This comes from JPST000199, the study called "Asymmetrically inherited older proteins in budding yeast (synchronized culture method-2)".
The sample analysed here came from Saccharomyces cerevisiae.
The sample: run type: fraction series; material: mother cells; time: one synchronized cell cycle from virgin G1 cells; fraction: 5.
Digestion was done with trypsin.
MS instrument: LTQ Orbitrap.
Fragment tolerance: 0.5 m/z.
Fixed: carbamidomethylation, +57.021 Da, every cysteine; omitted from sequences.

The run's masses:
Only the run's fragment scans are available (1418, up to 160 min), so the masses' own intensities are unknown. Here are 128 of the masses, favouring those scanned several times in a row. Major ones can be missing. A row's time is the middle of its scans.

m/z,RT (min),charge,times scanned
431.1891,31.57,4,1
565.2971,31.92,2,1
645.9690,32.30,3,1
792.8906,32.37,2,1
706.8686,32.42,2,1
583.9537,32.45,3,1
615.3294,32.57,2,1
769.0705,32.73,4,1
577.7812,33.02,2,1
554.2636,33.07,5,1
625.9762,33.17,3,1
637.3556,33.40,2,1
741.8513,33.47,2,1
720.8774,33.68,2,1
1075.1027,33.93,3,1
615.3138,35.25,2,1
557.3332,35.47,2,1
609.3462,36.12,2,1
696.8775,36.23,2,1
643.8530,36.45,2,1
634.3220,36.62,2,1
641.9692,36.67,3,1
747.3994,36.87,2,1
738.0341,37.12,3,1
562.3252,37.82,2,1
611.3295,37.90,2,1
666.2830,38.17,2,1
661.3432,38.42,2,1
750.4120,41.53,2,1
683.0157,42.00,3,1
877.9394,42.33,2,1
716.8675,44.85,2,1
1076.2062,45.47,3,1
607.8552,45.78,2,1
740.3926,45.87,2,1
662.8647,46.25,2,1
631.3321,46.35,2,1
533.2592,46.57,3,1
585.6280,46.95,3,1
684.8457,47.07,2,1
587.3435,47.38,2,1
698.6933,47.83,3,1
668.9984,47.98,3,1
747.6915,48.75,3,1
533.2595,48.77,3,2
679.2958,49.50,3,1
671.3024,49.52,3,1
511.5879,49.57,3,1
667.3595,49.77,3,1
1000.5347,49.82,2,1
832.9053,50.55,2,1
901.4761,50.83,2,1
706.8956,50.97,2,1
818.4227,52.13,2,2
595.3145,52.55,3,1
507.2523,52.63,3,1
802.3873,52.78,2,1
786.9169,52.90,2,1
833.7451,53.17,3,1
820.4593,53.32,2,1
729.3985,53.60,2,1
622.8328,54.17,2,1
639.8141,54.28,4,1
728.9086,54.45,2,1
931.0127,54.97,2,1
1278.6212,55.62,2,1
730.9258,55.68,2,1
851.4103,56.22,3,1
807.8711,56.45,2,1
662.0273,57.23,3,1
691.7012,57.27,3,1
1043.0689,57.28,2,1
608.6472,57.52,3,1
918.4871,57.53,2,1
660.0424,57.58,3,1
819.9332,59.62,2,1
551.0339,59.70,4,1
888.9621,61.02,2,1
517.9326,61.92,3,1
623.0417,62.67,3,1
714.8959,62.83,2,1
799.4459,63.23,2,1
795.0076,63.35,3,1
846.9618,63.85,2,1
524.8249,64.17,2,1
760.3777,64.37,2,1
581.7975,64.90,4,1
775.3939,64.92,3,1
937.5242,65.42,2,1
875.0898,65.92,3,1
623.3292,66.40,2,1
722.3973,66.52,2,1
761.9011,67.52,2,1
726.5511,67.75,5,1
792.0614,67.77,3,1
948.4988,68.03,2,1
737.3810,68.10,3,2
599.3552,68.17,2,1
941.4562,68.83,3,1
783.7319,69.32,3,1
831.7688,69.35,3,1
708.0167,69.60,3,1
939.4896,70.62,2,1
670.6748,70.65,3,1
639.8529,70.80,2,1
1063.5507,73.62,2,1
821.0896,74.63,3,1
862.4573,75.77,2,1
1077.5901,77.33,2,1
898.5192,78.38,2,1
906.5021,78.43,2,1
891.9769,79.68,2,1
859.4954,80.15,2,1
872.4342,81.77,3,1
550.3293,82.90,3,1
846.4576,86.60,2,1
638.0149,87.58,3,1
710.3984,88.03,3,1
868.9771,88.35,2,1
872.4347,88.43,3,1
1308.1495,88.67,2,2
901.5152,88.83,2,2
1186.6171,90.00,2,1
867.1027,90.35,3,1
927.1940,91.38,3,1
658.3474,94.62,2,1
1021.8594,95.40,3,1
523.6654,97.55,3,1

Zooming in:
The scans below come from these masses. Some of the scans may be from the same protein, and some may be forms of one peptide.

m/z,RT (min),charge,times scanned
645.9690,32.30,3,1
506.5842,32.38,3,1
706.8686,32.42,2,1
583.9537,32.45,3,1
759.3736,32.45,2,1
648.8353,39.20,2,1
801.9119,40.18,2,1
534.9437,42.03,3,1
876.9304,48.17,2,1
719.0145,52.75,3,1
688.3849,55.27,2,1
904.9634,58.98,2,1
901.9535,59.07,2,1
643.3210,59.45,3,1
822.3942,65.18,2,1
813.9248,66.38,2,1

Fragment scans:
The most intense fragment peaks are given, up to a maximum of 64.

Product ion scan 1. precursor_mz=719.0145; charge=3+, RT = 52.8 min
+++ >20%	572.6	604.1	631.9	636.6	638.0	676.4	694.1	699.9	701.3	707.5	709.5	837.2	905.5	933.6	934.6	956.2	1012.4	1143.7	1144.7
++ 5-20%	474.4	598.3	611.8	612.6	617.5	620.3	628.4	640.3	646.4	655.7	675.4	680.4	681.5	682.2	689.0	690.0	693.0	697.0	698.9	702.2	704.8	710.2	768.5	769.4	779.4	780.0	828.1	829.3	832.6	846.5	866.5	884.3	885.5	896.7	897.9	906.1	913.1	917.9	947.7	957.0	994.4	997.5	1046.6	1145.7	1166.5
Fragment annotation: 474.4 (y3 +IWR), 846.5 (y6 +ENE), 933.6 (y7 +S), 1046.6 (y8 +L), 1143.7 (y9 +P), 572.6 (y9 2+), 636.6 (y10 2+ +K), 694.1 (y11 2+ +D), 779.4 (y13 2+ +GN), 837.2 (y14 2+ +D), 905.5 (y15 2+ +H), 604.1 (y15 3+), 956.2 (y16 2+ +T), 638.0 (y16 3+), 681.5 (y17 3+ +M), 598.3 (b5), 769.4 (b7 +GN), 884.3 (b8 +D), 1012.4 (b9 +K), 611.8 (b11 2+ +PL), 828.1 (y14-H2O 2+), 866.5 (b8-H2O), 994.4 (b9-H2O), 646.4 (b12-H2O 2+), 832.6 (b15-H2O 2+), 885.5 (b8 isotope), 934.6 (y7 isotope), 1144.7 (y9 isotope)
Ranked matches:
#1 LMTHDGNDKPLSENEIWR | 99%
Source protein: Carnitine O-acetyltransferase, mitochondrial (CAT2, P32796)

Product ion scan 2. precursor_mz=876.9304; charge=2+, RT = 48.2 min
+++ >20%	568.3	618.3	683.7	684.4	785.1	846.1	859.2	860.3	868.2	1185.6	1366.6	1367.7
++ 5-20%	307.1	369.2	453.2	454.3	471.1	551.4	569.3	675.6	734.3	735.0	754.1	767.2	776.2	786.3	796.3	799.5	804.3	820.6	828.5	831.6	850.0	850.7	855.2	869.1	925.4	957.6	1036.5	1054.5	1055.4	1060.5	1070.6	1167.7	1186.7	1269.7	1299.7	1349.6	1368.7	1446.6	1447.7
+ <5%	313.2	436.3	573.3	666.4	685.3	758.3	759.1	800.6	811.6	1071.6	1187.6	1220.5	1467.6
Fragment annotation: 307.1 (y2 +CK), 568.3 (y4 +NF), 796.3 (y6 +ID), 925.4 (y7 +E), 1054.5 (y8 +E), 1269.7 (y10 +SK), 1366.6 (y11 +P), 683.7 (y11 2+), 1467.6 (y12 +T), 734.3 (y12 2+), 785.1 (y13 2+ +T), 820.6 (y14 2+ +A), 828.5 (b8), 957.6 (b9 +E), 1070.6 (b10 +I), 1185.6 (b11 +D), 1299.7 (b12 +N), 1446.6 (b13 +F), 436.3 (y3-H2O), 551.4 (y4-NH3), 1036.5 (y8-H2O), 1349.6 (y11-NH3), 369.2 (b4-H2O), 1167.7 (b11-H2O), 868.2 (precursor-H2O 2+), 569.3 (y4 isotope), 1055.4 (y8 isotope), 1071.6 (b10 isotope), 1186.7 (b11 isotope), 1367.7 (y11 isotope), 1447.7 (b13 isotope)
Ranked matches:
#1 IATTPSKEEIDNFCK | 99%
Source protein: Nuclear migration protein NUM1 (NUM1, Q00402)

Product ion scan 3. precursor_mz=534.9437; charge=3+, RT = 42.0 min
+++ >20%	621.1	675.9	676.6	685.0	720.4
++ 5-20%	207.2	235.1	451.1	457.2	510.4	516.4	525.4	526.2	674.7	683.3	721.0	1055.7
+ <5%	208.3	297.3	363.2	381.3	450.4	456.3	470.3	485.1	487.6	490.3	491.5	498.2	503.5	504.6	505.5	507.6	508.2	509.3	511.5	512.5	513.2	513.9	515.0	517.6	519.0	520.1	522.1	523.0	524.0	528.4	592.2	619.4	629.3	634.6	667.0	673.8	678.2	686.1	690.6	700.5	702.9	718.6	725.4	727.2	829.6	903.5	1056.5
Fragment annotation: 629.3 (y5), 685.0 (b12 2+), 676.6 (b12-H2O 2+), 457.2 (b12 3+ or y12-H2O 3+), 621.1 (y11 2+ or b11 2+)
Ranked matches:
#1 KSFNSSPILHEESK | 55%
Source protein: Exodeoxyribonuclease 1 (EXO1, P39875), if the peptide is right

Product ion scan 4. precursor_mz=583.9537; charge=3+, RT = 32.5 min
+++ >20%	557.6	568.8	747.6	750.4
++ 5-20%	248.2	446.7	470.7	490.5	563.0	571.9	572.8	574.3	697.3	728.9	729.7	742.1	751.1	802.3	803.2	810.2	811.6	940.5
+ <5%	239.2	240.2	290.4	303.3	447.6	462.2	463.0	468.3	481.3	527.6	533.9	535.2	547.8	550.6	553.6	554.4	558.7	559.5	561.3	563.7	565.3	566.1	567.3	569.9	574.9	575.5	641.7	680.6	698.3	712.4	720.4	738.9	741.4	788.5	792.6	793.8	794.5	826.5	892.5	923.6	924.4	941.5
Fragment annotation: 468.3 (y4), 712.4 (y6 +DE), 940.5 (y8 +NN), 470.7 (y8 2+), 747.6 (y13 2+), 811.6 (y14 2+ +Q), 697.3 (b6), 810.2 (b7 +I), 239.2 (b2-H2O), 802.3 (b14 2+ or y14-H2O 2+), 698.3 (b6 isotope), 941.5 (y8 isotope)
Ranked matches:
#1 KQPDDIINNDEPSHK | 99%
Source protein: NAD-dependent histone deacetylase SIR2 (SIR2, P06700)

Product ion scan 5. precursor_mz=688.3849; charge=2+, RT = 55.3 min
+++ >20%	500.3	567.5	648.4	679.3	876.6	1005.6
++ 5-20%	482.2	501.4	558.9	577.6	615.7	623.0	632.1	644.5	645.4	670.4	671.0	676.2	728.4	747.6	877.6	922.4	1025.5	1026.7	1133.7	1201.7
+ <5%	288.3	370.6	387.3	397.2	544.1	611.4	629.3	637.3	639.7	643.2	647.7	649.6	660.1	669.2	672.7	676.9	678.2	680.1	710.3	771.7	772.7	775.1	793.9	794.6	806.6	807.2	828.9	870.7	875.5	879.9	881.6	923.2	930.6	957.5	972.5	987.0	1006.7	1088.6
Fragment annotation: 288.3 (y2 +IR), 387.3 (y3 +V), 501.4 (y4 +N), 648.4 (y5 +F), 747.6 (y6 +V), 876.6 (y7 +E), 1005.6 (y8 +E), 1133.7 (y9 +K), 567.5 (y9 2+), 632.1 (y10 2+ +E), 500.3 (b4), 629.3 (b5 +E), 728.4 (b6 +V), 875.5 (b7 +F), 1088.6 (b9 +NV), 1201.7 (b10 +I), 482.2 (b4-H2O), 611.4 (b5-H2O), 710.3 (b6-H2O), 972.5 (b8-NH3), 679.3 (precursor-H2O 2+), 649.6 (y5 isotope), 877.6 (y7 isotope), 1006.7 (y8 isotope)
Ranked matches:
#1 IEKEEVFNVIR | 99%
Source protein: Stress response protein NST1 (NST1, P53935)

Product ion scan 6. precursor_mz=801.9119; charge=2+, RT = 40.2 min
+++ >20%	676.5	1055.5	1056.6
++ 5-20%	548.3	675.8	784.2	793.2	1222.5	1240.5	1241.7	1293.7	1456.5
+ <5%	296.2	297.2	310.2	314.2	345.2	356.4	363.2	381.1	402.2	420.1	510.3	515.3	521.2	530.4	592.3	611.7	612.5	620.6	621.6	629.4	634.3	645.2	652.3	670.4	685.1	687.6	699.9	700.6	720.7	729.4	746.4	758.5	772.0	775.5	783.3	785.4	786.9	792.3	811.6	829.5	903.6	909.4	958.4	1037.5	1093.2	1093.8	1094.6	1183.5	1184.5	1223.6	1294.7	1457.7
Fragment annotation: 676.5 (b12-H2O 2+), 1240.5 (y11 or b11)
Ranked matches:
#1 KSFNSSPILHEESK | 55%
#2 SFNSSPILHEESKK | 35%
More than one peptide fits the precursor and some of the fragments.
Source protein: Exodeoxyribonuclease 1 (EXO1, P39875), if the peptide is right

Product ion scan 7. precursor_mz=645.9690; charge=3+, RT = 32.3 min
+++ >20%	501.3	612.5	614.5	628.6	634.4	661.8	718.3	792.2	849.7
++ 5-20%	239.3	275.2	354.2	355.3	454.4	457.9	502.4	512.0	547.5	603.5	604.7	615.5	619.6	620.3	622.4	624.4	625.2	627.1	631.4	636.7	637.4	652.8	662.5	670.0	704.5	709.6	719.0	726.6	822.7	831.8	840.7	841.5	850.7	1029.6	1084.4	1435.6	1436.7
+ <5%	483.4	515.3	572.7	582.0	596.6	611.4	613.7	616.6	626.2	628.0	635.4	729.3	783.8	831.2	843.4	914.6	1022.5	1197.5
Fragment annotation: 275.2 (y2 +KK), 501.3 (y4 +PE), 614.5 (y5 +I), 729.3 (y6 +D), 843.4 (y7 +N), 914.6 (y8 +A), 457.9 (y8 2+), 1029.6 (y9 +D), 515.3 (y9 2+), 572.7 (y10 2+ +D), 670.0 (y12 2+ +GH), 726.6 (y13 2+ +I), 849.7 (y15 2+ +DM), 612.5 (y16 3+ +H), 239.3 (b2 +TH), 354.2 (b3 +D), 454.4 (b8 2+), 1022.5 (b9 +D), 512.0 (b9 2+), 547.5 (b10 2+ +A), 604.7 (b11 2+ +N), 661.8 (b12 2+ +D), 1435.6 (b13 +I), 718.3 (b13 2+), 831.8 (b15 2+ +PE), 483.4 (y4-H2O), 637.4 (b6-H2O), 652.8 (b12-H2O 2+), 709.6 (b13-H2O 2+), 792.2 (y14 2+ or b7), 502.4 (y4 isotope), 615.5 (y5 isotope), 1436.7 (b13 isotope)
Ranked matches:
#1 THDMIGHDDANDIPEKK | 99%
Source protein: Regulator of Ty1 transposition protein 103 (RTT103, Q05543)

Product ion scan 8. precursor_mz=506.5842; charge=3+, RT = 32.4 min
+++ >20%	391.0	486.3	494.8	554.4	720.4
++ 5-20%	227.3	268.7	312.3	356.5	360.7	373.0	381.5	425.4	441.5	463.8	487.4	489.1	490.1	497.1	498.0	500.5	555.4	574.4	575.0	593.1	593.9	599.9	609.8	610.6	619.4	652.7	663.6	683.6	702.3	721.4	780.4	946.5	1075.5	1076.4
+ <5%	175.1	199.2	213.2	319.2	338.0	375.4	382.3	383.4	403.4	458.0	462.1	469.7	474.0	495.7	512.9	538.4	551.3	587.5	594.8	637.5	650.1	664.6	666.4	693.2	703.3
Fragment annotation: 175.1 (y1 +R), 312.3 (y2 +H), 425.4 (y3 +I), 554.4 (y4 +E), 683.6 (y5 +E), 780.4 (y6 +P), 391.0 (y6 2+), 441.5 (y7 2+ +T), 574.4 (y9 2+ +HE), 609.8 (y10 2+ +A), 637.5 (b6), 497.1 (y8-H2O 2+), 619.4 (b6-H2O), 720.4 (b7-H2O), 946.5 (b9-H2O), 1075.5 (b10-H2O), 663.6 (b12-H2O 2+), 555.4 (y4 isotope), 721.4 (b7-H2O isotope), 1076.4 (b10-H2O isotope)
Ranked matches:
#1 EGIAHETPEEIHR | 99%
Source protein: U3 small nucleolar RNA-associated protein 21 (UTP21, Q06078)

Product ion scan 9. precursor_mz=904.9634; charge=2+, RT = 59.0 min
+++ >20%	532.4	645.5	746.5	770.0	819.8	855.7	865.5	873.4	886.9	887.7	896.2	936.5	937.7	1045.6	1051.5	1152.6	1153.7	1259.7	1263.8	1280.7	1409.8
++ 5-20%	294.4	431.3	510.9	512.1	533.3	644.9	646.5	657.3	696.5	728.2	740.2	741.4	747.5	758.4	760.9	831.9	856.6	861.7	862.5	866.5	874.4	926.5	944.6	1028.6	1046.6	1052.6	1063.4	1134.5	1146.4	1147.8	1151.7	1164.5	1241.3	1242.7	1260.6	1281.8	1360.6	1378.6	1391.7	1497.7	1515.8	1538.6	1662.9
Fragment annotation: 865.5 (y7), 936.5 (y8 +A), 1051.5 (y9 +D), 1152.6 (y10 +T), 1280.7 (y11 +Q), 1409.8 (y12 +E), 1538.6 (y13 +E), 770.0 (y13 2+), 657.3 (b6), 758.4 (b7 +T), 873.4 (b8 +D), 1391.7 (y12-H2O), 696.5 (y12-H2O 2+), 740.2 (b7-H2O), 741.4 (b7-NH3), 746.5 (b14-H2O 2+), 896.2 (precursor-H2O 2+), 866.5 (y7 isotope), 874.4 (b8 isotope), 1052.6 (y9 isotope), 1153.7 (y10 isotope), 1281.8 (y11 isotope)
Ranked matches:
#1 GNVEEQTDALTITHFK(+6.02) | 98%
Source protein: Reduced viability upon starvation protein 167 (RVS167, P39743)

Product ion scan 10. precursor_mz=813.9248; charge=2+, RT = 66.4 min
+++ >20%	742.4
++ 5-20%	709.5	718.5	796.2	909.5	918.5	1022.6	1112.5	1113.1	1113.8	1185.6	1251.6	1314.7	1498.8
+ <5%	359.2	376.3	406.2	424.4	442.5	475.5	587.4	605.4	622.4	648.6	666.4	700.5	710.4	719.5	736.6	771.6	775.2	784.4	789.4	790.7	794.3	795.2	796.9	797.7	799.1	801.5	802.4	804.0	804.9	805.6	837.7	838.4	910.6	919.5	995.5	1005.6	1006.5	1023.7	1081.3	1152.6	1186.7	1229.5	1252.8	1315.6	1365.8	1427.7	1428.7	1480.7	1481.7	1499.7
Fragment annotation: 376.3 (y3 +NDK), 475.5 (y4 +V), 622.4 (y5 +F), 709.5 (y6 +S), 838.4 (y7 +E), 909.5 (y8 +A), 1022.6 (y9 +I), 1185.6 (y10 +Y), 1314.7 (y11 +E), 1427.7 (y12 +I), 1498.8 (y13 +A), 605.4 (b5), 718.5 (b6 +I), 789.4 (b7 +A), 918.5 (b8 +E), 1005.6 (b9 +S), 1152.6 (b10 +F), 1251.6 (b11 +V), 1365.8 (b12 +N), 424.4 (b4-H2O), 587.4 (b5-H2O), 700.5 (b6-H2O), 771.6 (b7-H2O), 804.9 (precursor-H2O 2+), 710.4 (y6 isotope), 719.5 (b6 isotope), 910.6 (y8 isotope), 919.5 (b8 isotope), 1006.5 (b9 isotope), 1023.7 (y9 isotope), 1186.7 (y10 isotope), 1252.8 (b11 isotope), 1315.6 (y11 isotope), 1428.7 (y12 isotope), 1499.7 (y13 isotope)
Ranked matches:
#1 KAIEYIAESFVNDK | 99%
Source protein: Deoxyhypusine hydroxylase (LIA1, P47120)

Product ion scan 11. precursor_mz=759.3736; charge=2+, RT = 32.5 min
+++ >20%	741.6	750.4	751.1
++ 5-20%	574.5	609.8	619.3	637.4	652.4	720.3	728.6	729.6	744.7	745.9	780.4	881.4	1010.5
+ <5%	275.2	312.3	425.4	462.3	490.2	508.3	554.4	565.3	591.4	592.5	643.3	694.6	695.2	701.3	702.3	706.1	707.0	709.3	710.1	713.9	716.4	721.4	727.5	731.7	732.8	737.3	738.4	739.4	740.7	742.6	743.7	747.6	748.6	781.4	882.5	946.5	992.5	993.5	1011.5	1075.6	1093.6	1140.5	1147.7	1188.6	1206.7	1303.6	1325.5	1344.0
Same neutral mass as scan 8, in a different charge state and at about the same time. Recurring here: scan 8's b6, y3, y4, y6, y9 2+ and y10 2+.
Fragment annotation: 425.4 (y3 +IHR), 554.4 (y4 +E), 780.4 (y6 +PE), 881.4 (y7 +T), 1010.5 (y8 +E), 1147.7 (y9 +H), 574.5 (y9 2+), 609.8 (y10 2+ +A), 508.3 (b5), 637.4 (b6 +E), 738.4 (b7 +T), 992.5 (y8-H2O), 490.2 (b5-H2O), 619.3 (b6-H2O), 720.3 (b7-H2O), 1325.5 (b12-H2O), 750.4 (precursor-H2O 2+), 721.4 (b7-H2O isotope), 739.4 (b7 isotope), 781.4 (y6 isotope), 882.5 (y7 isotope), 1011.5 (y8 isotope)
Ranked matches:
#1 EGIAHETPEEIHR | 99%
Source protein: U3 small nucleolar RNA-associated protein 21 (UTP21, Q06078)

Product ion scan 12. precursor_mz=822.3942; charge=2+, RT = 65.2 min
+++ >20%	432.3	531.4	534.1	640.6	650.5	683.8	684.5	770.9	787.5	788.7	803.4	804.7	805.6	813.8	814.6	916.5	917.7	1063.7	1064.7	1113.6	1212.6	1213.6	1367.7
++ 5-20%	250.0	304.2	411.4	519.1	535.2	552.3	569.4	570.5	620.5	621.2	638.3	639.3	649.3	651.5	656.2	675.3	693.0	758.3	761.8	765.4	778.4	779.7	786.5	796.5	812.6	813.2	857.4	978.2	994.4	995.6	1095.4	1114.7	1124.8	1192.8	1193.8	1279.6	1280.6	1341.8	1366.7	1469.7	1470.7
Fragment annotation: 650.5 (y5), 787.5 (y6 +H), 916.5 (y7 +E), 1063.7 (y8 +F), 1192.8 (y9 +E), 1279.6 (y10 +S), 640.6 (y10 2+), 1366.7 (y11 +S), 683.8 (y11 2+), 765.4 (y12 2+ +Y), 857.4 (b7), 994.4 (b8 +H), 250.0 (a2), 813.8 (precursor-H2O 2+), 651.5 (y5 isotope), 788.7 (y6 isotope), 917.7 (y7 isotope), 995.6 (b8 isotope), 1064.7 (y8 isotope), 1193.8 (y9 isotope), 1280.6 (y10 isotope)
Ranked matches:
#1 NYSSEFEHLVQER(+6.02) | 99%
Source protein: UDP-N-acetylglucosamine transferase subunit ALG13 (ALG13, P53178)

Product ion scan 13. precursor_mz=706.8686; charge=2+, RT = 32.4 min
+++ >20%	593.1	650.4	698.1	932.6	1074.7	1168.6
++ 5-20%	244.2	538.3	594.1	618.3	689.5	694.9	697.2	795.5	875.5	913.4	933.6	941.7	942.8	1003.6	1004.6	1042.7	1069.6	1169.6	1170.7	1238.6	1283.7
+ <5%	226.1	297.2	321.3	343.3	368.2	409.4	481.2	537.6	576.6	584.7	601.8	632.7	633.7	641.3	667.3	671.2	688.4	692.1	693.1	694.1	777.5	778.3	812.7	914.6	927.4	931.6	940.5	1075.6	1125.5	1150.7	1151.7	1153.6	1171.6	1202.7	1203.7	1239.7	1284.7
Fragment annotation: 409.4 (y3 +LDR(+6.02)), 538.3 (y4 +E), 667.3 (y5 +E), 795.5 (y6 +Q), 932.6 (y7 +H), 1003.6 (y8 +A), 1074.7 (y9 +A), 1202.7 (y10 +Q), 481.2 (b5), 875.5 (b8 +HQE), 1004.6 (b9 +E), 777.5 (y6-H2O), 593.1 (y10-H2O 2+), 321.3 (b3-H2O), 650.4 (y11 2+ or y5-NH3), 698.1 (precursor-H2O 2+), 933.6 (y7 isotope), 1075.6 (y9 isotope), 1203.7 (y10 isotope)
Ranked matches:
#1 IPQAAHQEELDR(+6.02) | 99%
Source protein: DNA repair/transcription protein MET18/MMS19 (MET18, P40469)

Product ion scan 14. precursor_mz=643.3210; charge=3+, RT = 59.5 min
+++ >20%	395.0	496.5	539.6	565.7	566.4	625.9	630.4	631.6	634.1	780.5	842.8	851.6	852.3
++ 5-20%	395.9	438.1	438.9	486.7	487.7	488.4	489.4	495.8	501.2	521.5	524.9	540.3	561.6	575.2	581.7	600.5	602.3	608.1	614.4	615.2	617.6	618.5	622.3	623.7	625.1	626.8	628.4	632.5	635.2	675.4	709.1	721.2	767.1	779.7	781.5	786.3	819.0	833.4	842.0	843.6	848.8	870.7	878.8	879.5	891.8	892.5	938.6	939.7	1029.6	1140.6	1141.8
Fragment annotation: 488.4 (y4), 617.6 (y5 +E), 780.5 (y6 +Y), 851.6 (y7 +A), 938.6 (y8 +S), 1140.6 (y10 +SD), 878.8 (y15 2+), 675.4 (b6), 395.0 (b7 2+ +L), 495.8 (b9 2+ +SD), 539.6 (b10 2+ +S), 575.2 (b11 2+ +A), 721.2 (b13 2+ +YE), 842.0 (b15 2+ +EL), 891.8 (b16 2+ +V), 565.7 (b11-H2O 2+), 438.1 (b8 2+ or b12 3+), 781.5 (y6 isotope), 1141.8 (y10 isotope)
Ranked matches:
#1 ATDHHLLSDSAYEELVK | 99%
Source protein: Nuclear migration protein NUM1 (NUM1, Q00402)

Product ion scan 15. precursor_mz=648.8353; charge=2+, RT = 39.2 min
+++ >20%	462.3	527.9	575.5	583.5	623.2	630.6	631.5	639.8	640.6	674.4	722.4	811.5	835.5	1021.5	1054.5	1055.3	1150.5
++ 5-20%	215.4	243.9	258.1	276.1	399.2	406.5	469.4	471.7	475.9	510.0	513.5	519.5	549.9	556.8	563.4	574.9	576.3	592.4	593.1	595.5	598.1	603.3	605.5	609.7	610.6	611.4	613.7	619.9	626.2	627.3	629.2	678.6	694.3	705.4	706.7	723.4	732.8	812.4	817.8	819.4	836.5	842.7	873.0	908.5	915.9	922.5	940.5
Fragment annotation: 276.1 (y2 +EK), 462.3 (y3 +W), 575.5 (y4 +I), 674.4 (y5 +V), 811.5 (y6 +H), 406.5 (y6 2+), 940.5 (y7 +E), 1054.5 (y8 +N), 527.9 (y8 2+), 592.4 (y9 2+ +E), 623.2 (b5), 722.4 (b6 +V), 835.5 (b7 +I), 1021.5 (b8 +W), 1150.5 (b9 +E), 258.1 (y2-H2O), 922.5 (y7-H2O), 705.4 (b6-NH3), 639.8 (precursor-H2O 2+), 723.4 (b6 isotope), 812.4 (y6 isotope), 836.5 (b7 isotope), 1055.3 (y8 isotope)
Ranked matches:
#1 IENEHVIWEK | 99%
Source protein: LSM2-LSM8 complex subunit LSM8 (LSM8, P47093)

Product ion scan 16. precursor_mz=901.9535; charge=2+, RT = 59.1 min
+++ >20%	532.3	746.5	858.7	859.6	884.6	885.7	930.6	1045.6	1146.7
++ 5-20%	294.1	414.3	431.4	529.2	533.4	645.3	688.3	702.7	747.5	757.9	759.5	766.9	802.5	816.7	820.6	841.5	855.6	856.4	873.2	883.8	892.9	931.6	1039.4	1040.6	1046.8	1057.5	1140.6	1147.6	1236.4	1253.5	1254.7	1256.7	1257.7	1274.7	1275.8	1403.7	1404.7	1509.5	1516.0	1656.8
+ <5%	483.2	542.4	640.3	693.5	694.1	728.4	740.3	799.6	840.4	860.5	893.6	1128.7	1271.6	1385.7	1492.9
Compared with scan 9, this peptide measures about 6.02 Da lighter. Moved by the same mass: scan 9's y7 to 859.6, y8 to 930.6, y9 to 1045.6, y10 to 1146.7, y11 to 1274.7.
Fragment annotation: 294.1 (y2 +FK), 431.4 (y3 +H), 532.3 (y4 +T), 645.3 (y5 +I), 746.5 (y6 +T), 859.6 (y7 +L), 930.6 (y8 +A), 1045.6 (y9 +D), 1146.7 (y10 +T), 1274.7 (y11 +Q), 1403.7 (y12 +E), 766.9 (y13 2+ +E), 816.7 (y14 2+ +V), 529.2 (b5), 1057.5 (b10), 1271.6 (b12 +TI), 1656.8 (b15 +THF), 414.3 (y3-NH3), 728.4 (y6-H2O), 841.5 (y7-H2O), 1128.7 (y10-H2O), 1256.7 (y11-H2O), 1385.7 (y12-H2O), 693.5 (y12-H2O 2+), 757.9 (y13-H2O 2+), 640.3 (b6-NH3), 740.3 (b7-H2O), 856.4 (b8-NH3), 1039.4 (b10-H2O), 1040.6 (b10-NH3), 1140.6 (b11-H2O), 1253.5 (b12-H2O), 892.9 (precursor-H2O 2+), 533.4 (y4 isotope), 747.5 (y6 isotope), 860.5 (y7 isotope), 931.6 (y8 isotope), 1147.6 (y10 isotope), 1254.7 (b12-H2O isotope), 1275.8 (y11 isotope), 1404.7 (y12 isotope)
Ranked matches:
#1 GNVEEQTDALTITHFK | 99%
Source protein: Reduced viability upon starvation protein 167 (RVS167, P39743)

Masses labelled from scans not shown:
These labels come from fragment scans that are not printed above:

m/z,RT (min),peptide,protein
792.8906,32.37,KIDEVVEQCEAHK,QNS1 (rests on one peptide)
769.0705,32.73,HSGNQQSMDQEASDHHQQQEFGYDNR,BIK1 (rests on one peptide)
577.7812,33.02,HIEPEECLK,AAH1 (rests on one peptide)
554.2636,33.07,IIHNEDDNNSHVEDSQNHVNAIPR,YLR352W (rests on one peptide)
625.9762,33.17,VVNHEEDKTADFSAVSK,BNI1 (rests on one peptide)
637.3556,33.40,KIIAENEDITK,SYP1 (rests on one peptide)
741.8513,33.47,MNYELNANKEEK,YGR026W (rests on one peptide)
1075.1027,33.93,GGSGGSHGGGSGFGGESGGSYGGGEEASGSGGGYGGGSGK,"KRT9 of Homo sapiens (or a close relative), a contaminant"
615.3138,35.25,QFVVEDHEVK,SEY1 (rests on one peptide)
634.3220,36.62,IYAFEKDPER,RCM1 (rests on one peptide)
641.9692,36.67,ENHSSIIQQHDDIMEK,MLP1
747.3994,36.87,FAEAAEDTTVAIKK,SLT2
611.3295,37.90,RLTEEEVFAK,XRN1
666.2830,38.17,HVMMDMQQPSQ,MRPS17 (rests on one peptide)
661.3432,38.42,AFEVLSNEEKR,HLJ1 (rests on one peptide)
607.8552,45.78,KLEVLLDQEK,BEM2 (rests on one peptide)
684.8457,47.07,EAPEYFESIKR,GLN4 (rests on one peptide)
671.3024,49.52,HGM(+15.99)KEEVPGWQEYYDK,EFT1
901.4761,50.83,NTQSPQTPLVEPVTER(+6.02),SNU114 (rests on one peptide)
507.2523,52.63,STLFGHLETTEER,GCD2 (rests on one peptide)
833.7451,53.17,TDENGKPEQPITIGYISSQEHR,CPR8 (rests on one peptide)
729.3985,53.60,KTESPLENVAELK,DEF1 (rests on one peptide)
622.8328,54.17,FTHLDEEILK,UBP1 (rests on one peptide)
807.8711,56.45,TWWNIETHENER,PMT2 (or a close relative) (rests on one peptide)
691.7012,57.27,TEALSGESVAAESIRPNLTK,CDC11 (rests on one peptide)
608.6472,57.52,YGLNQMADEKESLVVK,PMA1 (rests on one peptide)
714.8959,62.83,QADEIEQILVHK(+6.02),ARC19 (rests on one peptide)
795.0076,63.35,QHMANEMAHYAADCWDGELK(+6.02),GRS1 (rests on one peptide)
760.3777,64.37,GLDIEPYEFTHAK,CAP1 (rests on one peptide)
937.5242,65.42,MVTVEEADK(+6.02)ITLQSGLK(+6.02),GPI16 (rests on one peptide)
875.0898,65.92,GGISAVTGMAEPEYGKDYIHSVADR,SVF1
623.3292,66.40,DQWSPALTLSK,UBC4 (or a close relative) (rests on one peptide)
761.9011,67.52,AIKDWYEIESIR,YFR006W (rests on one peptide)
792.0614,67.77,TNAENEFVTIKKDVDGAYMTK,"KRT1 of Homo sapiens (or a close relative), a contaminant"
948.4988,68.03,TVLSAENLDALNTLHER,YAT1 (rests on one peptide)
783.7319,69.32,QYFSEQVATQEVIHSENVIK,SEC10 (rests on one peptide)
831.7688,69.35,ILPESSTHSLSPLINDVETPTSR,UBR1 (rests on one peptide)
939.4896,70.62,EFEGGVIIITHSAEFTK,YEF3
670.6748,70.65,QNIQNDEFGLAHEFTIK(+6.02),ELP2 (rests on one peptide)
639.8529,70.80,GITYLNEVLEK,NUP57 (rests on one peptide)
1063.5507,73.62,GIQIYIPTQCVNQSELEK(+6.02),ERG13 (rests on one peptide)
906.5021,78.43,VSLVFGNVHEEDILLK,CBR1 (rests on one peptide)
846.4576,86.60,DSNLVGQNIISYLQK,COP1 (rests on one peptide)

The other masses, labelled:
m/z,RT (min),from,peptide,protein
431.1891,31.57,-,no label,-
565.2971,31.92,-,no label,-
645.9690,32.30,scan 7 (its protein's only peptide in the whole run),THDMIGHDDANDIPEKK,RTT103 (rests on one peptide)
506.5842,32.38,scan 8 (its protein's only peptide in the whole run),EGIAHETPEEIHR,UTP21 (rests on one peptide)
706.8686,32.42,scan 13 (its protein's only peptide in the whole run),IPQAAHQEELDR(+6.02),MET18 (rests on one peptide)
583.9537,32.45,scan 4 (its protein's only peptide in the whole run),KQPDDIINNDEPSHK,SIR2 (rests on one peptide)
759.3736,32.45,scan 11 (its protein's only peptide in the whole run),EGIAHETPEEIHR,UTP21 (rests on one peptide)
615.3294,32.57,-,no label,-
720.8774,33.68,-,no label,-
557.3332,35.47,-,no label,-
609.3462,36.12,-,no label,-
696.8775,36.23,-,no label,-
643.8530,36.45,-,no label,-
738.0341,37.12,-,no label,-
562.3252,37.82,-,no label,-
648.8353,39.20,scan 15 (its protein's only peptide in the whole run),IENEHVIWEK,LSM8 (rests on one peptide)
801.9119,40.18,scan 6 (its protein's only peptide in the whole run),KSFNSSPILHEESK (uncertain),"EXO1, if the peptide is right (rests on one peptide)"
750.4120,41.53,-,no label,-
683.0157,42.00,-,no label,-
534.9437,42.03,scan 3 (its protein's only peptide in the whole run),KSFNSSPILHEESK (uncertain),"EXO1, if the peptide is right (rests on one peptide)"
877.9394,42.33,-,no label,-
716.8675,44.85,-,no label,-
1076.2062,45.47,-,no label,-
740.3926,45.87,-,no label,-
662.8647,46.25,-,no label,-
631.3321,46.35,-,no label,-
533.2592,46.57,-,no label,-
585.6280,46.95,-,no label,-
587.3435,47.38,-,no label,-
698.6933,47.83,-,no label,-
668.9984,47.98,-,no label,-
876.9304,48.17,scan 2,IATTPSKEEIDNFCK,NUM1
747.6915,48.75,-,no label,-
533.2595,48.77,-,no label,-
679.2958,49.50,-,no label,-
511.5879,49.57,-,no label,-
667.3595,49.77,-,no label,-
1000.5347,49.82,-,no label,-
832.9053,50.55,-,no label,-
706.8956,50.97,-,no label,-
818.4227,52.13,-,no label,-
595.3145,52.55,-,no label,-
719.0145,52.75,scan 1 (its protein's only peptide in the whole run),LMTHDGNDKPLSENEIWR,CAT2 (rests on one peptide)
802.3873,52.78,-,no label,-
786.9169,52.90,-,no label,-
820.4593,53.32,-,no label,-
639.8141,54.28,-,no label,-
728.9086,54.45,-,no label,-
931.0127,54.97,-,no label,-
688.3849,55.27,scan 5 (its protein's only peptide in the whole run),IEKEEVFNVIR,NST1 (rests on one peptide)
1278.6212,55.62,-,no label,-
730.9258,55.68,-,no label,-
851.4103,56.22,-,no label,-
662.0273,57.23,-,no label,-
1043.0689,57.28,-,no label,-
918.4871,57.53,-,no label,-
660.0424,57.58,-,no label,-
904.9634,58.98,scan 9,GNVEEQTDALTITHFK(+6.02),RVS167
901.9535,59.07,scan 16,GNVEEQTDALTITHFK,RVS167
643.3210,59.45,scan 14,ATDHHLLSDSAYEELVK,NUM1
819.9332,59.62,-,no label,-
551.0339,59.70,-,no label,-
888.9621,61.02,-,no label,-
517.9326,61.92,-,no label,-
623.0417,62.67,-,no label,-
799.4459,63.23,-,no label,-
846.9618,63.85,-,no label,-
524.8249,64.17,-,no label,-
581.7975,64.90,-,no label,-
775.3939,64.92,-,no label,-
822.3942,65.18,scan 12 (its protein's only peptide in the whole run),NYSSEFEHLVQER(+6.02),ALG13 (rests on one peptide)
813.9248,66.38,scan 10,KAIEYIAESFVNDK,LIA1
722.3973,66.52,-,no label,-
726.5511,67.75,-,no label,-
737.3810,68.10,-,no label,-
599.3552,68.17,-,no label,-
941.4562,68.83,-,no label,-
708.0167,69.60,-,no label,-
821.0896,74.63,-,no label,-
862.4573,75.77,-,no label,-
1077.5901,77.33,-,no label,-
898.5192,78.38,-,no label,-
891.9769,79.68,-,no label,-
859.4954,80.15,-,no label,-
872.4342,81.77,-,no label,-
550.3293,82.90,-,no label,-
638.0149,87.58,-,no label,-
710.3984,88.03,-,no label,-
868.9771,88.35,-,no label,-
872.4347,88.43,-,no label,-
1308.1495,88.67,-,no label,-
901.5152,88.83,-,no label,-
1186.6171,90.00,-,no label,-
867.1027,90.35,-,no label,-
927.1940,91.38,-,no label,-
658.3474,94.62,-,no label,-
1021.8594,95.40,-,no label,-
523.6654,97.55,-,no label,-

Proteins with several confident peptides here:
- Scans 2 and 14: 2 peptides of Nuclear migration protein NUM1 (NUM1, Q00402). These scans cover residues 810-826 and 1493-1507 of its 2748 residues.